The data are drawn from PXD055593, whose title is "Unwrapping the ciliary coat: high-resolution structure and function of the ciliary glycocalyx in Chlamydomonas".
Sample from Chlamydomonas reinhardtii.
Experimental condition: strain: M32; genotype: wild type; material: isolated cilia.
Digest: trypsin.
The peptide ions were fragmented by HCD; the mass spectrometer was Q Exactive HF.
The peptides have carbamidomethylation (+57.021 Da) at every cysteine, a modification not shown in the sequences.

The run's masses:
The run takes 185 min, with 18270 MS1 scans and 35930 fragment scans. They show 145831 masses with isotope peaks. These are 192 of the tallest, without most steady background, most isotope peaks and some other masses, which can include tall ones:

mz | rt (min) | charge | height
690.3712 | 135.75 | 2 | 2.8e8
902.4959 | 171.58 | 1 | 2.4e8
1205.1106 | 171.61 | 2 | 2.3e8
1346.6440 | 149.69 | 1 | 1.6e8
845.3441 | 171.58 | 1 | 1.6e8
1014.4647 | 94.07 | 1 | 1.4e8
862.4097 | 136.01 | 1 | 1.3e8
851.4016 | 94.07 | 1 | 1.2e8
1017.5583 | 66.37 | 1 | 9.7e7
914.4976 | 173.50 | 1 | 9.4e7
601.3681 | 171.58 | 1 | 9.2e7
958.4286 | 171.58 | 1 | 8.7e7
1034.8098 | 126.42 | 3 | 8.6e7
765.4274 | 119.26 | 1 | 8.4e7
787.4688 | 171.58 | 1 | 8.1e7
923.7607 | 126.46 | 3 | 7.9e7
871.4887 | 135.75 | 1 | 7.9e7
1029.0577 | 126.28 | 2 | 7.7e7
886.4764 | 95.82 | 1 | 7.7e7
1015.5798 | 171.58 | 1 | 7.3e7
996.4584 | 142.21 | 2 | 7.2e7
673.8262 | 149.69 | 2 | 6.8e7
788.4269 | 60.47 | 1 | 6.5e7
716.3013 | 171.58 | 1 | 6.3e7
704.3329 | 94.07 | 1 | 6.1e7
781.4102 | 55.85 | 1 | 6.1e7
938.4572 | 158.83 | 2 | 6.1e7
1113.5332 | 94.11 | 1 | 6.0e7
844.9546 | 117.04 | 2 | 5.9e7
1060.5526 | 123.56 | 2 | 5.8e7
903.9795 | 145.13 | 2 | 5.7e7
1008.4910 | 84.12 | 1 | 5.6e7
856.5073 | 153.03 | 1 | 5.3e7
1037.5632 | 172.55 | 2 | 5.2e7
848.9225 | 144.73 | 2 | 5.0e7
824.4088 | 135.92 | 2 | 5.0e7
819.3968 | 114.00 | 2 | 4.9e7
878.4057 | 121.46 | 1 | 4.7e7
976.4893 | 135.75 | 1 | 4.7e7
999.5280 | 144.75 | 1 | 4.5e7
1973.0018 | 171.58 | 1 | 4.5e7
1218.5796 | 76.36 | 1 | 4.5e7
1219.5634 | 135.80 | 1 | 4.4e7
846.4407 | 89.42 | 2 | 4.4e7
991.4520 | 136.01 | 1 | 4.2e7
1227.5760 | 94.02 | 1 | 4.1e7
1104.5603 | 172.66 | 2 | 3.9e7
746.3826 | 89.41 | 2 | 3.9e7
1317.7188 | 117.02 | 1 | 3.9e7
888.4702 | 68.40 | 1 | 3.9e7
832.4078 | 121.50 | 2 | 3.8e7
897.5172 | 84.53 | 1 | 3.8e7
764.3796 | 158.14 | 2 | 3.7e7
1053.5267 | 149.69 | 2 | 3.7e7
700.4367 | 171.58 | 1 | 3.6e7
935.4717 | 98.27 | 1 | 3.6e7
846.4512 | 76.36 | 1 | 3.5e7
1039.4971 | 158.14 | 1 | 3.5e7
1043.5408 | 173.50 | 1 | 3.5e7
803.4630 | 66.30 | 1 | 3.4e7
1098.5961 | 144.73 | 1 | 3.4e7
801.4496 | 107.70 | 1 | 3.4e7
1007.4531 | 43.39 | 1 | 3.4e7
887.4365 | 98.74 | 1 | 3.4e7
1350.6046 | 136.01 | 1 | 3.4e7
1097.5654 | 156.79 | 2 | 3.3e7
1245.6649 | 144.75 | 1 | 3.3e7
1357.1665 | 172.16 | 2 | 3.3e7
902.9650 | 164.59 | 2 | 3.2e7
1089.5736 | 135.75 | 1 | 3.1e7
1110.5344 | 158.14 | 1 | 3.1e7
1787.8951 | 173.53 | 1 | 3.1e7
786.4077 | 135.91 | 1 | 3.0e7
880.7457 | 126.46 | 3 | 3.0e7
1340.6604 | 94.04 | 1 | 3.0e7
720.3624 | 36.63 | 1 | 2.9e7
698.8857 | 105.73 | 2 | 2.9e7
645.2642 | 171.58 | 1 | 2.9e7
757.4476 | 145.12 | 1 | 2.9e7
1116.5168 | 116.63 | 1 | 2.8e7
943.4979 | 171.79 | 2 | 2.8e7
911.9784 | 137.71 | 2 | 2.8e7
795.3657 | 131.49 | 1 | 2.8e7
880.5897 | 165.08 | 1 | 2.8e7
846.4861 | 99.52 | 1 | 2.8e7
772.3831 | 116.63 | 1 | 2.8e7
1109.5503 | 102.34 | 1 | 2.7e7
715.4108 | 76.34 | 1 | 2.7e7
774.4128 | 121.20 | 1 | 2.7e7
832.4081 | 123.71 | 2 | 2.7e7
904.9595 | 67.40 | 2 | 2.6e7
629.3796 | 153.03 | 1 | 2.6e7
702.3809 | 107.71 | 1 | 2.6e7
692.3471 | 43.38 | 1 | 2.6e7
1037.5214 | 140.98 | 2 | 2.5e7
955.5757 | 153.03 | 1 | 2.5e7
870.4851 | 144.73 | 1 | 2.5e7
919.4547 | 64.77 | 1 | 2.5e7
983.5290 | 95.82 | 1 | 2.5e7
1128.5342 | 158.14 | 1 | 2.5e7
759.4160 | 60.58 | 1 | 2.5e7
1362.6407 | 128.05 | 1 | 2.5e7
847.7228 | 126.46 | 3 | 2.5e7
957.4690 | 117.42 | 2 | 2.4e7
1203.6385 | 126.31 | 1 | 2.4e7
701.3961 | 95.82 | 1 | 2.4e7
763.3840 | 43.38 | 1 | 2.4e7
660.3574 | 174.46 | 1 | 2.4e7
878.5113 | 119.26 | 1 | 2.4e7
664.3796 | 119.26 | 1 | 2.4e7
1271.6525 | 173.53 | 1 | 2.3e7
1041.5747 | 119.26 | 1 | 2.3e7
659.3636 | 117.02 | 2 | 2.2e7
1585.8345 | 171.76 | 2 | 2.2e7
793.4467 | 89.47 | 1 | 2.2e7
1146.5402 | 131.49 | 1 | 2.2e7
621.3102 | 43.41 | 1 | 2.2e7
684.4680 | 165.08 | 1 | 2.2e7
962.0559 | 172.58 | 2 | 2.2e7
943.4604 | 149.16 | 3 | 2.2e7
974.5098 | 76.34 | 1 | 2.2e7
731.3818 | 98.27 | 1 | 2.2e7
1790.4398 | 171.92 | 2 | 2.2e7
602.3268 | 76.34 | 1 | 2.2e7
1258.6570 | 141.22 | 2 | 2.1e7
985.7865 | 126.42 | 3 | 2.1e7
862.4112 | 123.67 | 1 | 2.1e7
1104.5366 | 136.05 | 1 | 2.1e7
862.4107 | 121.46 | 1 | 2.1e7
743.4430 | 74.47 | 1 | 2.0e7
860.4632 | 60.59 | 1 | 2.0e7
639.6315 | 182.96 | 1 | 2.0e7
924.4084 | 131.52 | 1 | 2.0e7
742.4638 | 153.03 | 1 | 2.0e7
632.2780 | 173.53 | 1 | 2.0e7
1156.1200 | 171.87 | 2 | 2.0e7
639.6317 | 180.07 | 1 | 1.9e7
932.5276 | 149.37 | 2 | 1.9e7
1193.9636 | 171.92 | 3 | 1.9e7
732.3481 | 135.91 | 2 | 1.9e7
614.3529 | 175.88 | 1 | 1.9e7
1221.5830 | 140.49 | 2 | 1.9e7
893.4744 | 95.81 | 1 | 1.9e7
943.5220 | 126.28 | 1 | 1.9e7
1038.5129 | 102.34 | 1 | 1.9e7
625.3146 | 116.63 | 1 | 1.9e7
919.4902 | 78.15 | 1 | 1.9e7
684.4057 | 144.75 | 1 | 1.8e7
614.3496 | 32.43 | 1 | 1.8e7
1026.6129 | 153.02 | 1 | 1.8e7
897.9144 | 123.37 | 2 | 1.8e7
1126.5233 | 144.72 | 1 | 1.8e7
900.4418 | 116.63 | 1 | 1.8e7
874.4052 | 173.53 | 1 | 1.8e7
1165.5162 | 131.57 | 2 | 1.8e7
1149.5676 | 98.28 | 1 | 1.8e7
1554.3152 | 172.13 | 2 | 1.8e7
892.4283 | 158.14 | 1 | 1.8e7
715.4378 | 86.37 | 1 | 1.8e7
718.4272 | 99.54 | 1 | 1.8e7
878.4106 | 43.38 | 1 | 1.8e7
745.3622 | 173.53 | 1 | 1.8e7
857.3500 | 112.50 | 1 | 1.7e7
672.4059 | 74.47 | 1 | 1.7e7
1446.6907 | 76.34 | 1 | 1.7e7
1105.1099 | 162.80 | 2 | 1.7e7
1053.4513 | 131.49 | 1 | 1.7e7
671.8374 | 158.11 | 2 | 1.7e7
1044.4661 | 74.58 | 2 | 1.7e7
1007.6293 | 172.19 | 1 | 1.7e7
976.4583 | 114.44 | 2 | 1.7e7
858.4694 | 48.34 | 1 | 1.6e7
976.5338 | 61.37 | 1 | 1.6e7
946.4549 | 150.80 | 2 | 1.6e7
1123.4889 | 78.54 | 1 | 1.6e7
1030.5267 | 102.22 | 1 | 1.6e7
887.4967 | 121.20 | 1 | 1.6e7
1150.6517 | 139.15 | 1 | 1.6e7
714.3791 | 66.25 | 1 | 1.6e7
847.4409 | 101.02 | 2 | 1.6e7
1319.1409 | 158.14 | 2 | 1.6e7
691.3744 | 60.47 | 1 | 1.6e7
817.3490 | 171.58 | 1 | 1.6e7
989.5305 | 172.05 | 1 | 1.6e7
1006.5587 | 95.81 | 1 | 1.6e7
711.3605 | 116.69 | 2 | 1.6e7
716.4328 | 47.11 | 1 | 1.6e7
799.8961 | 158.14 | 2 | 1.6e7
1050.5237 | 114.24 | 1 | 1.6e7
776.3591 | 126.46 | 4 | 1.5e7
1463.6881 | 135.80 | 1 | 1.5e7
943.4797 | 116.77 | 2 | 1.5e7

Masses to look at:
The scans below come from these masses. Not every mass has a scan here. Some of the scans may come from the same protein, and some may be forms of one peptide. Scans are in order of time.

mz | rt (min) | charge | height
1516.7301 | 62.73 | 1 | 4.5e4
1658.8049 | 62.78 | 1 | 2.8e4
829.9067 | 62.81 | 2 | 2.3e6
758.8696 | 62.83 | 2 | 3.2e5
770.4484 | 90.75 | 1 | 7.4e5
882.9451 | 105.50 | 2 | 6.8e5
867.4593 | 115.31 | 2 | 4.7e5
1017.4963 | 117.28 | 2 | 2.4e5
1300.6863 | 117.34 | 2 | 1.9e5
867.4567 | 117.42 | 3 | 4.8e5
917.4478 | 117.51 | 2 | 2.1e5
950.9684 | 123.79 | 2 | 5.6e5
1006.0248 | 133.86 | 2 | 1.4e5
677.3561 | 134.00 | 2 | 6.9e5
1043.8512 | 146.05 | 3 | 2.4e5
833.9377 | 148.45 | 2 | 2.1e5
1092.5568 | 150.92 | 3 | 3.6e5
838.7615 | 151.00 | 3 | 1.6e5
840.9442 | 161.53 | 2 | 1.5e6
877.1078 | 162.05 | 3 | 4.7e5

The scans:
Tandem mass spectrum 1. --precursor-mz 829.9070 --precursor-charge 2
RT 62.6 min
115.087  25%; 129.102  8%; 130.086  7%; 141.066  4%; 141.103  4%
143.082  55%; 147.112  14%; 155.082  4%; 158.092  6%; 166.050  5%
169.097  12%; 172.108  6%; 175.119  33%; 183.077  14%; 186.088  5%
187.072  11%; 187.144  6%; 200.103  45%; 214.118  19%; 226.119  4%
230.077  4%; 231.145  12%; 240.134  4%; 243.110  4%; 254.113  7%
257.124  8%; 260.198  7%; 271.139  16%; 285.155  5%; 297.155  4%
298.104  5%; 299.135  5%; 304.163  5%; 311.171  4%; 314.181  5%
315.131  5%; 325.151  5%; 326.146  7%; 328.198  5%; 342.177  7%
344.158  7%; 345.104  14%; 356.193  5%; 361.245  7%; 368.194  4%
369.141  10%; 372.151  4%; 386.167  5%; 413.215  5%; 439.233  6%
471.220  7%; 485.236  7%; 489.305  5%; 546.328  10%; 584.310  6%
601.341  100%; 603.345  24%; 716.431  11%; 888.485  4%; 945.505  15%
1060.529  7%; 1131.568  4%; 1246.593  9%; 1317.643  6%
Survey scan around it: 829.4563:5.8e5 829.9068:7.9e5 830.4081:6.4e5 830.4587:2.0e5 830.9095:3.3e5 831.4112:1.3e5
Fragment ions: 147.11 is y1 +K | 260.20 is y2 +I | 361.25 is y3 +T | 489.31 is y5 +GA | 546.33 is y6 +G | 603.35 is y7 +G | 716.43 is y8 +I | 888.49 is y10 +GD | 945.51 is y11 +G | 1060.53 is y12 +D | 1131.57 is y13 +A | 1246.59 is y14 +D | 1317.64 is y15 +A | 143.08 is b2 +AA | 214.12 is b3 +A | 342.18 is b4 +Q | 413.22 is b5 +A | 129.10 is y1-H2O | 130.09 is y1-NH3 | 325.15 is b4-NH3 | 115.09 is a2 | 314.18 is a4 | 186.09 is int GGA | 230.08 is int DGG | 243.11 is int GGGA | 271.14 is int AAQ | 285.16 is int IGGG | 315.13 is int QAD | 345.10 is int DGGD | 386.17 is int AQAD
Top candidate: AAAQADADGGDIGGGATIK (high, 99%)

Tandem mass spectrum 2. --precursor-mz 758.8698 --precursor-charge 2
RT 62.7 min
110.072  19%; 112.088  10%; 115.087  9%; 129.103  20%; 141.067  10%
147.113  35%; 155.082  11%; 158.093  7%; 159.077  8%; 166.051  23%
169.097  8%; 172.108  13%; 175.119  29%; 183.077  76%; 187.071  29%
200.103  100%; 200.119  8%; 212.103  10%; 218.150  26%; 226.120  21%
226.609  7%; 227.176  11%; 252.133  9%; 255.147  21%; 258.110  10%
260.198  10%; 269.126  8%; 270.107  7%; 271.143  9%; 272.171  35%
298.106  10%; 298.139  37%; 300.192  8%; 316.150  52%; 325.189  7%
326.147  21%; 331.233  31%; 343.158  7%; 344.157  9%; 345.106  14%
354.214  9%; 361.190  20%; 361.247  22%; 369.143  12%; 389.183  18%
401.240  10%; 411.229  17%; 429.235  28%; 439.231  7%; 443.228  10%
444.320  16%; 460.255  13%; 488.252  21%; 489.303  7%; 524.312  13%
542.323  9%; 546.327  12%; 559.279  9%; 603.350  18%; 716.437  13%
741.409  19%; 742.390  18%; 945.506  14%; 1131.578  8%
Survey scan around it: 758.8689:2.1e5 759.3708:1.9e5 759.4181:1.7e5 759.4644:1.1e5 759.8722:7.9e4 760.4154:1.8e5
Against scan 1, this peptide measures about 142.07 Da lighter. The two peak together, so the shorter may have broken off the longer in the ion source. The peaks in common include that scan's y2, y3, y5, y6, y7, y8, y11 and y13. Moved by the same mass: scan 1's b4 to 200.10 (b2 here), b5 to 271.14 (b3 here).
Fragment ions: 147.11 is y1 +K | 260.20 is y2 +I | 361.25 is y3 +T | 489.30 is y5 +GA | 546.33 is y6 +G | 603.35 is y7 +G | 716.44 is y8 +I | 945.51 is y11 +GGD | 1131.58 is y13 +AD | 200.10 is b2 +AQ | 271.14 is b3 +A | 129.10 is y1-H2O | 183.08 is b2-NH3 | 369.14 is b4-NH3 | 172.11 is a2 | 258.11 is int ADA | 345.11 is int DGGD
Top candidate: AQADADGGDIGGGATIK (high, 99%)

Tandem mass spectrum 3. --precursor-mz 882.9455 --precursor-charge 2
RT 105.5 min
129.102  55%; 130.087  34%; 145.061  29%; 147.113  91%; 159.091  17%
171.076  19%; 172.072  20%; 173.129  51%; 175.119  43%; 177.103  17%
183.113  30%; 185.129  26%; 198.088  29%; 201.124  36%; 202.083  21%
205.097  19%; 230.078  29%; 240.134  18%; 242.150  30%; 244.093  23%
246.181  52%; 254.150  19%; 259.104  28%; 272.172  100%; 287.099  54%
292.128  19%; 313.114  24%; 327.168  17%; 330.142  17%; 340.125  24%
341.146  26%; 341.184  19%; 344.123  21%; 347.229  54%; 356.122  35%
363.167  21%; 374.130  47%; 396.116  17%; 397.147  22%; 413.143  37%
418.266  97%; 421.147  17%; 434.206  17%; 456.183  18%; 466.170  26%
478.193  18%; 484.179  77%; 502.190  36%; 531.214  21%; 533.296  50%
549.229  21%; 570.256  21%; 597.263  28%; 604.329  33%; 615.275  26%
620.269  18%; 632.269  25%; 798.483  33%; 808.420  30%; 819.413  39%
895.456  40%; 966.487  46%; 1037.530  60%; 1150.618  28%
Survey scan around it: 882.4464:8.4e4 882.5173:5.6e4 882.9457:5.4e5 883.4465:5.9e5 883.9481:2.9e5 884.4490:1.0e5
Fragment ions: 147.11 is y1 +K | 246.18 is y2 +V | 347.23 is y3 +T | 418.27 is y4 +A | 533.30 is y5 +D | 604.33 is y6 +A | 808.42 is y8 +GF | 895.46 is y9 +S | 966.49 is y10 +A | 1037.53 is y11 +A | 1150.62 is y12 +L | 201.12 is b2 +IS | 615.28 is b8 | 129.10 is y1-H2O | 130.09 is y1-NH3 | 183.11 is b2-H2O | 240.13 is b3-H2O | 597.26 is b8-H2O | 173.13 is a2 | 172.07 is int GGG | 202.08 is int SGG | 230.08 is int GGD | 242.15 is int GAL | 244.09 is int DGA | 259.10 is int SGGG | 287.10 is int GGGD | 292.13 is int SGF | 363.17 is int ASGF
Top candidate: ISGGGDGALAASGFADATVK (high, 99%)

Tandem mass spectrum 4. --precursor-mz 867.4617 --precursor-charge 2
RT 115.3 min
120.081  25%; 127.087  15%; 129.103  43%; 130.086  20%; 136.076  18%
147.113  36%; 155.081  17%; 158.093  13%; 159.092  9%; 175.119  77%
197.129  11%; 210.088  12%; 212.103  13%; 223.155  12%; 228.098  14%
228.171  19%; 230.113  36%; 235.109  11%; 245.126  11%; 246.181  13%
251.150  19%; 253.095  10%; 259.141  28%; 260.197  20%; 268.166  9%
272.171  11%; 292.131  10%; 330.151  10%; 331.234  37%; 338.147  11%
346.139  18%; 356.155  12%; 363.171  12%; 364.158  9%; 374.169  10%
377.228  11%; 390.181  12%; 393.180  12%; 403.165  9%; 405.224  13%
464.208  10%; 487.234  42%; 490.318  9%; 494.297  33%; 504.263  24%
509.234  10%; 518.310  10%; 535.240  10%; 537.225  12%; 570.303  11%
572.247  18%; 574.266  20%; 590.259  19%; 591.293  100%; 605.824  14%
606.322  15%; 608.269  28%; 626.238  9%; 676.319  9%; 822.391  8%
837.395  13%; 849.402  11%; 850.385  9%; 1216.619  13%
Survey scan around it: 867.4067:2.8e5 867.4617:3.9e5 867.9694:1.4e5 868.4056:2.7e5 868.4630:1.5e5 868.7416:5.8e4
Fragment ions: 147.11 is y1 +K | 246.18 is y2 +V | 377.23 is y3 +M | 1216.62 is y11 | 155.08 is b2 +GP | 268.17 is b3 +L | 405.22 is b4 +H | 518.31 is b5 +L | 570.30 is b11^2+ | 605.82 is b12^2+ +A | 129.10 is y1-H2O | 130.09 is y1-NH3 | 228.17 is y2-H2O | 127.09 is a2 | 490.32 is a5 | 120.08 is immonium F | 606.32 is b12^2+ 13C
Top candidate: GPLHLAALHDNAFMVK (high, 98%)

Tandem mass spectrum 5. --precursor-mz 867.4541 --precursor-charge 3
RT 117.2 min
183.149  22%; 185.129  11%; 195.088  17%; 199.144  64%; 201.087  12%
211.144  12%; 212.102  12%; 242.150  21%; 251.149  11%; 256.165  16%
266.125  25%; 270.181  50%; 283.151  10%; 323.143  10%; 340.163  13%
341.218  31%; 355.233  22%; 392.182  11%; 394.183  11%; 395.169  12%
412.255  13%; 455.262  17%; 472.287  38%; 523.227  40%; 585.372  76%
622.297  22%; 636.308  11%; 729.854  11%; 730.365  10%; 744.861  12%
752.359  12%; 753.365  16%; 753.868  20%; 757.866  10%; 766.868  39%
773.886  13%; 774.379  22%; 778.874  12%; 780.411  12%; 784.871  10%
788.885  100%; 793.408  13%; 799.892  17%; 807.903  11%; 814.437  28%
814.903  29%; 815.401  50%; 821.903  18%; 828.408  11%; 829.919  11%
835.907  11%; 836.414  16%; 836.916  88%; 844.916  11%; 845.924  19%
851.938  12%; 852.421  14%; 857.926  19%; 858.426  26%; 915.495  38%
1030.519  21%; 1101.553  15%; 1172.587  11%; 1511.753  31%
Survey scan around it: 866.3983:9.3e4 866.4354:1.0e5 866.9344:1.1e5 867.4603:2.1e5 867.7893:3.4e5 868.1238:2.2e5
Fragment ions: 472.29 is y4 | 585.37 is y5 +I | 814.44 is y8 +GGD | 915.50 is y9 +T | 1030.52 is y10 +D | 1101.55 is y11 +A | 1172.59 is y12 +A | 1511.75 is y15 +PNQ | 199.14 is b2 +VV | 270.18 is b3 +A | 341.22 is b4 +A | 455.26 is y4-NH3 | 242.15 is int VAA | 256.17 is int AAL | 266.13 is int AGH | 340.16 is int QPN | 355.23 is int VAAL | 394.18 is int AGHQ | 395.17 is int EAGH
Top candidate: VVAALLEAGHQPNQAADTGGDIPLSR (fairly high, 90%)

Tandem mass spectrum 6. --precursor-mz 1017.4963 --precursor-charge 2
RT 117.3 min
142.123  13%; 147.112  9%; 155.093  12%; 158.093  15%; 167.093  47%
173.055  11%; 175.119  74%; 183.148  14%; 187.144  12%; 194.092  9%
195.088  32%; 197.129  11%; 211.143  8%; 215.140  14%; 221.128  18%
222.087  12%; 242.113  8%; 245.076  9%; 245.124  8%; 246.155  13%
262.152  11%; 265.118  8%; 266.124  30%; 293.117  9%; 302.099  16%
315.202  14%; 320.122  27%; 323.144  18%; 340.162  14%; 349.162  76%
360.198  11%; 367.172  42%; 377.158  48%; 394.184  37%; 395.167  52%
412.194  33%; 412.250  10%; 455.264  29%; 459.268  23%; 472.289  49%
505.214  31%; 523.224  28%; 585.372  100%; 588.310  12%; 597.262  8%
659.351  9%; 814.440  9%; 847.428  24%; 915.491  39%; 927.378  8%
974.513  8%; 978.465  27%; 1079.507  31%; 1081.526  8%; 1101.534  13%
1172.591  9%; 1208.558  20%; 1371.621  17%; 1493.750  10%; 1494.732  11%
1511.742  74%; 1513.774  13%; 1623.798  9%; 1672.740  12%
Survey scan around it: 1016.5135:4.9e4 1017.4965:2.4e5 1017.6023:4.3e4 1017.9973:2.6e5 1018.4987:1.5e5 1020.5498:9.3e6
Against scan 5, the neutral mass is about 566.36 Da lighter. Recurring here: scan 5's y4, y5, y8, y9, y12 and y15.
Fragment ions: 175.12 is y1 +R | 262.15 is y2 +S | 472.29 is y4 +PL | 585.37 is y5 +I | 814.44 is y8 +GGD | 915.49 is y9 +T | 1172.59 is y12 +AAD | 1511.74 is y15 +PNQ | 395.17 is b4 | 523.22 is b5 +Q | 158.09 is y1-NH3 | 245.12 is y2-NH3 | 455.26 is y4-NH3 | 1493.75 is y15-H2O | 1494.73 is y15-NH3 | 377.16 is b4-H2O | 505.21 is b5-H2O | 367.17 is a4 | 167.09 is int GH-CO | 173.06 is int GD | 183.15 is int IP-CO | 195.09 is int GH | 211.14 is int IP | 266.12 is int HQ | 323.14 is int GHQ | 340.16 is int QPN | 394.18 is int AGHQ | 597.26 is int PNQAAD
Top candidate: EAGHQPNQAADTGGDIPLSR (high, 99%)

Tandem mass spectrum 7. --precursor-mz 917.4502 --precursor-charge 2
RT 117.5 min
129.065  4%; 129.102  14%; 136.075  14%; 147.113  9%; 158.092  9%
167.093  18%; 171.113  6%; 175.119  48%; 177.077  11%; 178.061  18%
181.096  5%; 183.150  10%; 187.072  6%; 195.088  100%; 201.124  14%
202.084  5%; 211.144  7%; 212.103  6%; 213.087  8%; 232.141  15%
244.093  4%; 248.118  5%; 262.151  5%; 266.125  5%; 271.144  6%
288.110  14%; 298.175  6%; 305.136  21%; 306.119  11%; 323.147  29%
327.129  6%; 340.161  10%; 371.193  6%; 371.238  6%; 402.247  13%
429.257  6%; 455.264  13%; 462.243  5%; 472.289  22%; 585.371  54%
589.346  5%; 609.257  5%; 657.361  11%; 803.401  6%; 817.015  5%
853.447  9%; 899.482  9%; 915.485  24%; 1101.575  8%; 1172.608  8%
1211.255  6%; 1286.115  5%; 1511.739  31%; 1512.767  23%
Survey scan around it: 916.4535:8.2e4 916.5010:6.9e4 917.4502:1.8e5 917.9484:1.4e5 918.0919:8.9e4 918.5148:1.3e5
Relative to scan 6, the neutral mass is about 200.09 Da lighter. The peaks in common include scan 6's y1, y2, y4, y5, y9, y12 and y15.
Fragment ions: 175.12 is y1 +R | 262.15 is y2 +S | 472.29 is y4 +PL | 585.37 is y5 +I | 915.49 is y9 | 1172.61 is y12 +AAD | 1511.74 is y15 +PNQ | 195.09 is b2 +GH | 323.15 is b3 +Q | 158.09 is y1-NH3 | 455.26 is y4-NH3 | 177.08 is b2-H2O | 305.14 is b3-H2O | 306.12 is b3-NH3 | 167.09 is a2 | 183.15 is int IP-CO | 187.07 is int AD | 201.12 is int LS | 211.14 is int IP | 212.10 is int PN | 266.13 is int HQ | 298.18 is int PLS | 340.16 is int QPN
Top candidate: GHQPNQAADTGGDIPLSR (high, 99%)

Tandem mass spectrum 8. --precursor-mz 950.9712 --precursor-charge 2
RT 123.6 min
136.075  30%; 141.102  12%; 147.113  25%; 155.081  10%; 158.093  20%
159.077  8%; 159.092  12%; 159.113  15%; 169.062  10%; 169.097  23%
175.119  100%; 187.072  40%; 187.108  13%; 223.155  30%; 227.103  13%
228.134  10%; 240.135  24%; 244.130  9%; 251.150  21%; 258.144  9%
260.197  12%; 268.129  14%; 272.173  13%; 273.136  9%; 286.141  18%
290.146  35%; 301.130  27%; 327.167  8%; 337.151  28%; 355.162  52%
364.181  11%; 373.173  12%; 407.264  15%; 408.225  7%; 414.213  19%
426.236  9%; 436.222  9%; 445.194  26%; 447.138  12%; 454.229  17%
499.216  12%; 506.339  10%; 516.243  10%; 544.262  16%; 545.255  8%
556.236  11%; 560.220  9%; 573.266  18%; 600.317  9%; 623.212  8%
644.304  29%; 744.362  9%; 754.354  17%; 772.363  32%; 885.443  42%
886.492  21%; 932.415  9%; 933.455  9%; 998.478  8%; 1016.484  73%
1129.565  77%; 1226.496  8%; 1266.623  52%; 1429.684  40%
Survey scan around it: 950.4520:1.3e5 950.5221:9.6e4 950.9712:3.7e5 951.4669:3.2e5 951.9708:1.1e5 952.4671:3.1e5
Fragment ions: 175.12 is y1 +R | 290.15 is y2 +D | 516.24 is y4 +PE | 573.27 is y5 +G | 644.30 is y6 +A | 1266.62 is y11 | 1429.68 is y12 +Y | 187.07 is b2 +EG | 286.14 is b3 +V | 373.17 is b4 +S | 772.36 is b7 +VYH | 885.44 is b8 +L | 1016.48 is b9 +M | 1129.57 is b10 +L | 158.09 is y1-NH3 | 499.22 is y4-NH3 | 556.24 is y5-NH3 | 169.06 is b2-H2O | 268.13 is b3-H2O | 355.16 is b4-H2O | 454.23 is b5-H2O | 754.35 is b7-H2O | 998.48 is b9-H2O | 159.08 is a2 | 258.14 is a3 | 155.08 is int GP | 159.11 is int VS-CO | 169.10 is int VS-H2O | 187.11 is int VS | 223.16 is int HL-CO | 227.10 is int PE | 244.13 is int GVS | 251.15 is int HL | 273.14 is int YH-CO | 301.13 is int YH | 414.21 is int YHL | 545.26 is int YHLM | 136.08 is immonium Y
Top candidate: EGVSVYHLMLQAGPEDR (high, 99%)

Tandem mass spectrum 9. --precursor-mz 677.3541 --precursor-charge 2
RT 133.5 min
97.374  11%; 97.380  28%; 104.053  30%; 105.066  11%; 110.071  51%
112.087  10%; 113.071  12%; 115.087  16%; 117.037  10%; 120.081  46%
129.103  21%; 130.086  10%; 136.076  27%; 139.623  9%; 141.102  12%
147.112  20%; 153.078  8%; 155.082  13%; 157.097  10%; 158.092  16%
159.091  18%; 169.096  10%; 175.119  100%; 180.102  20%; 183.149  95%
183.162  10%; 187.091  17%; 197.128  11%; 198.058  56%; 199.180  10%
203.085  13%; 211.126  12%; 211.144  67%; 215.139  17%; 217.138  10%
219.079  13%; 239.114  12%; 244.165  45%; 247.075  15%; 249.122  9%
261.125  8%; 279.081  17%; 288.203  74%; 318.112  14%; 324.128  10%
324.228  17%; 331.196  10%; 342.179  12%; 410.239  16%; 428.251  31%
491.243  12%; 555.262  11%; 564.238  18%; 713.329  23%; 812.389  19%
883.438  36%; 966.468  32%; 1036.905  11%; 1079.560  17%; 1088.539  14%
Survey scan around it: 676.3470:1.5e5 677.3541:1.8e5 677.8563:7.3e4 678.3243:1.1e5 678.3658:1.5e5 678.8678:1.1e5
Fragment ions: 175.12 is y1 +R | 555.26 is y4 +HQD | 713.33 is y6 +AS | 883.44 is y8 +AV | 211.14 is b2 +PL | 324.23 is b3 +L | 158.09 is y1-NH3 | 1079.56 is y10-CH4SO | 183.15 is a2 | 104.05 is immonium M | 110.07 is immonium H | 112.09 is immonium R-NH3
Top candidate: PLLM(+15.99)AVASHQDR (high, 99%)

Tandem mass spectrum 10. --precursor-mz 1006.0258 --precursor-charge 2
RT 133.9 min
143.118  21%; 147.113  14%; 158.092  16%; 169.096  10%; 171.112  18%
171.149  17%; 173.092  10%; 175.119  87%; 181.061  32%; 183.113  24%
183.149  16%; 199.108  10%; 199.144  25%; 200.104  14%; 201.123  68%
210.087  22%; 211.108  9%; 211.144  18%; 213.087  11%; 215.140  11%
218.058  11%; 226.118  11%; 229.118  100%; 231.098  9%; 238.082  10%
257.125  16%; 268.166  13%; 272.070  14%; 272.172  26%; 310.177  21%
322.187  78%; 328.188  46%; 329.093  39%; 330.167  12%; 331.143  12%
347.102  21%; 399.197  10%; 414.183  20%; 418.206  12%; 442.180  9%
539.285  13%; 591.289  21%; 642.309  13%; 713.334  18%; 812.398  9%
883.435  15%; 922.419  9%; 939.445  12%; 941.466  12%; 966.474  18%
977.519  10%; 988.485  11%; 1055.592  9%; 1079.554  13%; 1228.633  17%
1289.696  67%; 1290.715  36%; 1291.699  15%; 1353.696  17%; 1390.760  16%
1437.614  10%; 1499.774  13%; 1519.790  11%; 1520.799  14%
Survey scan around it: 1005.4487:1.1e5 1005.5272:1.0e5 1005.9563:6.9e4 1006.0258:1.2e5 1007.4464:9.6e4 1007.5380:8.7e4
Fragment ions: 175.12 is y1 +R | 418.21 is y3 +QD | 713.33 is y6 +ASH | 812.40 is y7 +V | 883.44 is y8 +A | 1353.70 is y12 | 229.12 is b2 +EV | 328.19 is b3 +V | 158.09 is y1-NH3 | 966.47 is y9-CH4SO | 1079.55 is y10-CH4SO | 1289.70 is y12-CH4SO | 1519.79 is y14-CH4SO | 211.11 is b2-H2O | 310.18 is b3-H2O | 201.12 is a2 | 330.17 is int VET | 1520.80 is y14-CH4SO 13C
Top candidate: EVVVETPLLM(+15.99)AVASHQDR with an M+1 precursor (fairly high, 90%)

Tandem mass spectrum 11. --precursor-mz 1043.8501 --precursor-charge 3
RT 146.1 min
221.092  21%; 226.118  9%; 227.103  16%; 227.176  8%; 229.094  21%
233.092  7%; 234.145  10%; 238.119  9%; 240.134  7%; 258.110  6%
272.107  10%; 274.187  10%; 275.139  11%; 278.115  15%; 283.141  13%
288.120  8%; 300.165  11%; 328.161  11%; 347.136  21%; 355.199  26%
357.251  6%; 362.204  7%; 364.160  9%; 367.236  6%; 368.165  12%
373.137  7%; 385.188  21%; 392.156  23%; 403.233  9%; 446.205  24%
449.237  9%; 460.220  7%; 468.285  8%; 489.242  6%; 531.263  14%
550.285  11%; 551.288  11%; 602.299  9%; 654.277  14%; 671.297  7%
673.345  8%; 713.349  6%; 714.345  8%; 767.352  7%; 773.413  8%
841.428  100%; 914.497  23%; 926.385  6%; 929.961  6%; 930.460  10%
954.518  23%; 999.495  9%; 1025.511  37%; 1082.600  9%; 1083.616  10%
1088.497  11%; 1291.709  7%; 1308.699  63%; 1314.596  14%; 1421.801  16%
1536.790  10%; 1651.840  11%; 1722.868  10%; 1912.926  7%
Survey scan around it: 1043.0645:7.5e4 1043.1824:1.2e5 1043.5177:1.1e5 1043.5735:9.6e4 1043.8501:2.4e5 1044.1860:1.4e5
Fragment ions: 531.26 is y7 | 602.30 is y8 +A | 673.35 is y9 +A | 841.43 is y11 +PA | 954.52 is y12 +L | 1082.60 is y13 +K | 1308.70 is y15 +PE | 1421.80 is y16 +L | 1536.79 is y17 +D | 1651.84 is y18 +D | 1722.87 is y19 +A | 221.09 is b2 +YG | 278.12 is b3 +G | 392.16 is b4 +N | 1088.50 is b21^2+ | 930.46 is b9-H2O | 364.16 is a4 | 229.09 is int GGN | 240.13 is int PAA | 258.11 is int ADA | 288.12 is int TAD | 328.16 is int GGNV | 355.20 is int PEK | 373.14 is int DAAD | 468.29 is int LPEK
Top candidate: YGGNVCLLATTADAADDLPEKLPAAAGGGAGGR (fairly high, 90%)

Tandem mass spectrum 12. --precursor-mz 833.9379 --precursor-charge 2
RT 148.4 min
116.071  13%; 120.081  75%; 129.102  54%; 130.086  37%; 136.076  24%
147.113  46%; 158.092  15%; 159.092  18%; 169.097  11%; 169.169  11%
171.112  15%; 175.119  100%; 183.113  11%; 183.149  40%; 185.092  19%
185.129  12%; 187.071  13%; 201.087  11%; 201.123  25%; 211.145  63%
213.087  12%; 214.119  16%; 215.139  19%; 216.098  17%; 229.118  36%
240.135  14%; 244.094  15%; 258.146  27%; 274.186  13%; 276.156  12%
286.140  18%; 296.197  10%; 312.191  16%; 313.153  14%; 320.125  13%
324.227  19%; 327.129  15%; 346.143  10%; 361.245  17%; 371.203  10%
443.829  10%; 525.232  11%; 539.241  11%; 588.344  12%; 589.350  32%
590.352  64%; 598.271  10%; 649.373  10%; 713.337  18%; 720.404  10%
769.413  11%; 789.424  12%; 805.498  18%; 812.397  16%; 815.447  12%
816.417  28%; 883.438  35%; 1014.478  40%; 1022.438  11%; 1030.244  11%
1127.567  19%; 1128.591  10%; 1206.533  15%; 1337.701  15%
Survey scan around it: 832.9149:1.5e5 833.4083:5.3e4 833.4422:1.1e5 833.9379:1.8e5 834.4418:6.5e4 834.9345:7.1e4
Compared with scan 9, the neutral mass is about 313.17 Da heavier. Recurring here: scan 9's y1, y6 and y8.
Fragment ions: 175.12 is y1 +R | 713.34 is y6 | 812.40 is y7 +V | 883.44 is y8 +A | 1014.48 is y9 +M | 1127.57 is y10 +L | 1337.70 is y12 +PL | 229.12 is b2 +VE | 158.09 is y1-NH3 | 201.12 is a2 | 240.14 is int VAS-H2O | 258.15 is int VAS | 312.19 is int TPL | 324.23 is int PLL
Top candidate: VETPLLMAVASHQDR (high, 99%)

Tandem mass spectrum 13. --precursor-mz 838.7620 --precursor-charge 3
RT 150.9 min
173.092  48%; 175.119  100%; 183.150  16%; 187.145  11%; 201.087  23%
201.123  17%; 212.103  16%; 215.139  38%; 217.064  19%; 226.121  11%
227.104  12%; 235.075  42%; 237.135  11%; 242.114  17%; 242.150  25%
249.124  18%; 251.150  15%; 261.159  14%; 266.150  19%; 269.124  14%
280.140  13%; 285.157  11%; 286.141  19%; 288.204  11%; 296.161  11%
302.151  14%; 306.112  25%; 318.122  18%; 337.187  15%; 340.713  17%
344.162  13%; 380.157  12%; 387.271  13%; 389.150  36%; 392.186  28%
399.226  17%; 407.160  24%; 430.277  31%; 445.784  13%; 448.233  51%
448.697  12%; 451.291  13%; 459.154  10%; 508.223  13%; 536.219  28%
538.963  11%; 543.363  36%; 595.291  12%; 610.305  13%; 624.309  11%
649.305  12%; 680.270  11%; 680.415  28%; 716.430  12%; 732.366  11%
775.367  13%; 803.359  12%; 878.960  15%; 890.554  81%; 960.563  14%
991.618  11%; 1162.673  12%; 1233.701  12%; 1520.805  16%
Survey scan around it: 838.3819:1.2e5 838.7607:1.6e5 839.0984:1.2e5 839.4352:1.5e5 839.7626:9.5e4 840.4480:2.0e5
Fragment ions: 175.12 is y1 +R | 288.20 is y2 +L | 430.28 is y4 +AA | 543.36 is y5 +L | 680.42 is y6 +H | 340.71 is y6^2+ | 890.55 is y8 +PL | 445.78 is y8^2+ | 991.62 is y9 +T | 1162.67 is y11 +GN | 1233.70 is y12 +A | 1520.81 is y15 +TDA | 878.96 is y17^2+ +HV | 201.09 is b2 +AE | 173.09 is a2 | 212.10 is int GGP | 269.12 is int GGPG | 280.14 is int AAH
Top candidate: AEGGPGM(+15.99)AAHVTDAAGNTPLHLAALR (fairly high, 90%)

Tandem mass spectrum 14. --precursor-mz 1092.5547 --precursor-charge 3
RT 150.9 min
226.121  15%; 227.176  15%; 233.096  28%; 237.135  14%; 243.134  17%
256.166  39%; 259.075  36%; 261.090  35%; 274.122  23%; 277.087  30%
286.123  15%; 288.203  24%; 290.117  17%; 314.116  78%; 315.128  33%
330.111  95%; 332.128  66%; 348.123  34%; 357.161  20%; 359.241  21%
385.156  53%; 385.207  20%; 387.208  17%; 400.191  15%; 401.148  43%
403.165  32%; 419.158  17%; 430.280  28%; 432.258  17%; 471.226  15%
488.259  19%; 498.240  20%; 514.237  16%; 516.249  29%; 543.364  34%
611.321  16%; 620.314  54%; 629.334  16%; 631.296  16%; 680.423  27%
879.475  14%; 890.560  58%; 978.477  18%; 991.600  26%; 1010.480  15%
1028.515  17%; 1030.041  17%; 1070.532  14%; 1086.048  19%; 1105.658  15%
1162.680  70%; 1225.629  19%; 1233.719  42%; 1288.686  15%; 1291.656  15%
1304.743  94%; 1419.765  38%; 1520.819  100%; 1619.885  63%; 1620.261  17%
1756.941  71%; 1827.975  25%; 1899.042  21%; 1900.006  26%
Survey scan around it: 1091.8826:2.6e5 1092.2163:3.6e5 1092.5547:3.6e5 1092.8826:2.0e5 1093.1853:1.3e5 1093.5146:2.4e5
Fragment ions: 288.20 is y2 +LR | 359.24 is y3 +A | 430.28 is y4 +A | 543.36 is y5 +L | 680.42 is y6 +H | 890.56 is y8 +PL | 991.60 is y9 +T | 1105.66 is y10 +N | 1162.68 is y11 +G | 1233.72 is y12 +A | 1304.74 is y13 +A | 1419.77 is y14 +D | 1520.82 is y15 +T | 1619.89 is y16 +V | 1756.94 is y17 +H | 1827.98 is y18 +A | 1899.04 is y19 +A | 261.09 is b2 +EM | 332.13 is b3 +A | 403.17 is b4 +A | 516.25 is b5 +L | 629.33 is b6 +L | 314.12 is b3-H2O | 385.16 is b4-H2O | 498.24 is b5-H2O | 611.32 is b6-H2O | 233.10 is a2 | 227.18 is int LL | 237.14 is int HV | 256.17 is int AAL | 274.12 is int MAA | 286.12 is int PGM | 315.13 is int AEGG | 330.11 is int M(+15.99)AE-H2O | 348.12 is int M(+15.99)AE | 357.16 is int PGMA | 387.21 is int MAAL
Top candidate: EMAALLM(+15.99)AEGGPGMAAHVTDAAGNTPLHLAALR with an M+2 precursor (low, 60%) / EMAALLMAEGGPGM(+15.99)AAHVTDAAGNTPLHLAALR with an M+2 precursor (low, 40%)
Too few site-determining ions to place the modification firmly.

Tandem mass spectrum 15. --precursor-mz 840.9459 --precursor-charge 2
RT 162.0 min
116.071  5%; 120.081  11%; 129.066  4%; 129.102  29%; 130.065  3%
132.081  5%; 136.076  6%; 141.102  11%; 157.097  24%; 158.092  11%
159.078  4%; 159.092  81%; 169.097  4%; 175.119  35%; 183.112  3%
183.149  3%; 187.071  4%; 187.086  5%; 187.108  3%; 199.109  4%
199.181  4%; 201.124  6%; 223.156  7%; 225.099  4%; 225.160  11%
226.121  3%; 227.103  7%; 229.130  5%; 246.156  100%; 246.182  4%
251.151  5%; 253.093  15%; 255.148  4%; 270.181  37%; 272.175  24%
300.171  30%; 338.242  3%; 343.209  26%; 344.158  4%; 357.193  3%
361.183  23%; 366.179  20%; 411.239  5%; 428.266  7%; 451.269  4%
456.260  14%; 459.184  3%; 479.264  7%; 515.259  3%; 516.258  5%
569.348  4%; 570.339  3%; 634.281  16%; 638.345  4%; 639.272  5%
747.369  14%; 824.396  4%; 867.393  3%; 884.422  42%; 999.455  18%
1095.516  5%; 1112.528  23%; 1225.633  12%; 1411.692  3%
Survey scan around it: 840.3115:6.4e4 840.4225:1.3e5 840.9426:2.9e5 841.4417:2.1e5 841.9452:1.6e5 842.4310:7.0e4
Fragment ions: 175.12 is y1 +R | 246.16 is y2 +A | 361.18 is y3 +D | 634.28 is y6 +SAD | 747.37 is y7 +I | 884.42 is y8 +H | 999.46 is y9 +D | 1112.53 is y10 +L | 1225.63 is y11 +I | 1411.69 is y12 +W | 157.10 is b2 +GV | 270.18 is b3 +L | 456.26 is b4 +W | 569.35 is b5 +I | 158.09 is y1-NH3 | 229.13 is y2-NH3 | 344.16 is y3-NH3 | 459.18 is y4-NH3 | 867.39 is y8-NH3 | 1095.52 is y10-NH3 | 129.10 is a2 | 428.27 is a4 | 159.08 is int SA | 183.11 is int IS-H2O | 187.07 is int AD | 201.12 is int IS | 223.16 is int HI-CO | 225.10 is int DH-CO | 251.15 is int HI | 253.09 is int DH | 272.18 is int LW-CO | 300.17 is int LW | 366.18 is int LDH | 479.26 is int ILDH | 159.09 is immonium W
Top candidate: GVLWILDHISADDAR (high, 99%)

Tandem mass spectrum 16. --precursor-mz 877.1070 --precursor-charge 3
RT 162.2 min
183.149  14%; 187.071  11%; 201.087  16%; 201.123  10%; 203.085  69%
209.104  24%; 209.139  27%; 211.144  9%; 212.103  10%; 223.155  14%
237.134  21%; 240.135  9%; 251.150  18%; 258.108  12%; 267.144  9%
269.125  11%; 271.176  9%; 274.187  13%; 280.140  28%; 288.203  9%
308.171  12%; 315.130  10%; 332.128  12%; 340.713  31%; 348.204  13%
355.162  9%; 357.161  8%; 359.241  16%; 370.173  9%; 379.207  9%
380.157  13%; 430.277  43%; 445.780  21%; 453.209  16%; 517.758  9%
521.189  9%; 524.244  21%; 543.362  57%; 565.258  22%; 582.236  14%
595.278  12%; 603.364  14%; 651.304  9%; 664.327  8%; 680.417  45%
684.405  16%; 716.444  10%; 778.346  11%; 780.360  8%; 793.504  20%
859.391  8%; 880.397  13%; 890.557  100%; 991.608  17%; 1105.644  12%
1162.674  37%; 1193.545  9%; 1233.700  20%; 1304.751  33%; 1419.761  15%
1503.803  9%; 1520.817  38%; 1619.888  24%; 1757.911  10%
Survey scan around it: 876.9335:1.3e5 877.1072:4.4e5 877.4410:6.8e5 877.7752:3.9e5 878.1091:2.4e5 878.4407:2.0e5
Compared with scan 13, the neutral mass is about 115.03 Da heavier. Recurring here: scan 13's y6, y6^2+, y8, y8^2+, y9, y11, y12 and y15.
Fragment ions: 288.20 is y2 +LR | 359.24 is y3 +A | 430.28 is y4 +A | 543.36 is y5 +L | 680.42 is y6 +H | 340.71 is y6^2+ | 793.50 is y7 +L | 890.56 is y8 +P | 445.78 is y8^2+ | 991.61 is y9 +T | 1105.64 is y10 +N | 1162.67 is y11 +G | 1233.70 is y12 +A | 1304.75 is y13 +A | 1419.76 is y14 +D | 1520.82 is y15 +T | 1619.89 is y16 +V | 203.09 is b2 +MA | 332.13 is b3 +E | 271.18 is y2-NH3 | 1503.80 is y15-NH3 | 582.24 is b7-H2O | 183.15 is int PL-CO | 187.07 is int EG | 201.09 is int AE | 201.12 is int VT | 209.10 is int AH | 209.14 is int HV-CO | 211.14 is int PL | 212.10 is int GGP | 223.16 is int LH-CO | 237.13 is int HV | 251.15 is int LH | 258.11 is int AEG | 269.13 is int GGPG | 280.14 is int AAH | 308.17 is int AHV | 315.13 is int AEGG | 348.20 is int PLH | 357.16 is int PGMA | 370.17 is int GNTP | 379.21 is int AAHV | 453.21 is int HVTD | 565.26 is int PGMAAH | 603.36 is int PLHLAA
Top candidate: MAEGGPGMAAHVTDAAGNTPLHLAALR (high, 99%)

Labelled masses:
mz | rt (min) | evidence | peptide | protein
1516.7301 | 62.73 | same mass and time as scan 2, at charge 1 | AQADADGGDIGGGATIK | Flagellar associated protein (A0A2K3CXH6)
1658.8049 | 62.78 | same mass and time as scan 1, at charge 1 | AAAQADADGGDIGGGATIK | Flagellar associated protein (A0A2K3CXH6)
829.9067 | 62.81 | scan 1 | AAAQADADGGDIGGGATIK | Flagellar associated protein (A0A2K3CXH6)
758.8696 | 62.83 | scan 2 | AQADADGGDIGGGATIK | Flagellar associated protein (A0A2K3CXH6)
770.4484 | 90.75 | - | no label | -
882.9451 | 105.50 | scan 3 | ISGGGDGALAASGFADATVK | Flagellar associated protein (A0A2K3CXH6)
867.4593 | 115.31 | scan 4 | GPLHLAALHDNAFMVK | Flagellar associated protein (A0A2K3CXH6)
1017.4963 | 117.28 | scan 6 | EAGHQPNQAADTGGDIPLSR | Flagellar associated protein (A0A2K3CXH6)
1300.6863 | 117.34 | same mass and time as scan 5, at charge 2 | VVAALLEAGHQPNQAADTGGDIPLSR | Flagellar associated protein (A0A2K3CXH6)
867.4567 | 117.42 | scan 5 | VVAALLEAGHQPNQAADTGGDIPLSR | Flagellar associated protein (A0A2K3CXH6)
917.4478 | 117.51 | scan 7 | GHQPNQAADTGGDIPLSR | Flagellar associated protein (A0A2K3CXH6)
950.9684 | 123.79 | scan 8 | EGVSVYHLMLQAGPEDR | Flagellar associated protein (A0A2K3CXH6)
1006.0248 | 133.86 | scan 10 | EVVVETPLLM(+15.99)AVASHQDR with an M+1 precursor | Flagellar associated protein (A0A2K3CXH6)
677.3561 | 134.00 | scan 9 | PLLM(+15.99)AVASHQDR | Flagellar associated protein (A0A2K3CXH6)
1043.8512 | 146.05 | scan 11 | YGGNVCLLATTADAADDLPEKLPAAAGGGAGGR | Flagellar associated protein (A0A2K3CXH6)
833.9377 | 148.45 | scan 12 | VETPLLMAVASHQDR | Flagellar associated protein (A0A2K3CXH6)
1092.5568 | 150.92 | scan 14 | EMAALLM(+15.99)AEGGPGMAAHVTDAAGNTPLHLAALR with an M+2 precursor (site uncertain) | Flagellar associated protein (A0A2K3CXH6)
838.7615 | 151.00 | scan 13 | AEGGPGM(+15.99)AAHVTDAAGNTPLHLAALR | Flagellar associated protein (A0A2K3CXH6)
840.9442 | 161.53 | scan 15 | GVLWILDHISADDAR | Flagellar associated protein (A0A2K3CXH6)
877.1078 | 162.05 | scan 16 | MAEGGPGMAAHVTDAAGNTPLHLAALR | Flagellar associated protein (A0A2K3CXH6)

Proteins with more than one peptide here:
- Scans 1, 2, 3, 4, 5, 6, 7, 8, 9, 10, 11, 12, 13, 14, 15 and 16: 16 peptides of Flagellar associated protein (CHLRE_14g614850v5, A0A2K3CXH6). These scans cover residues 305-337, 363-379, 383-397, 404-447, 525-540, 663-695, 747-765 and 769-788 of its 2057 residues.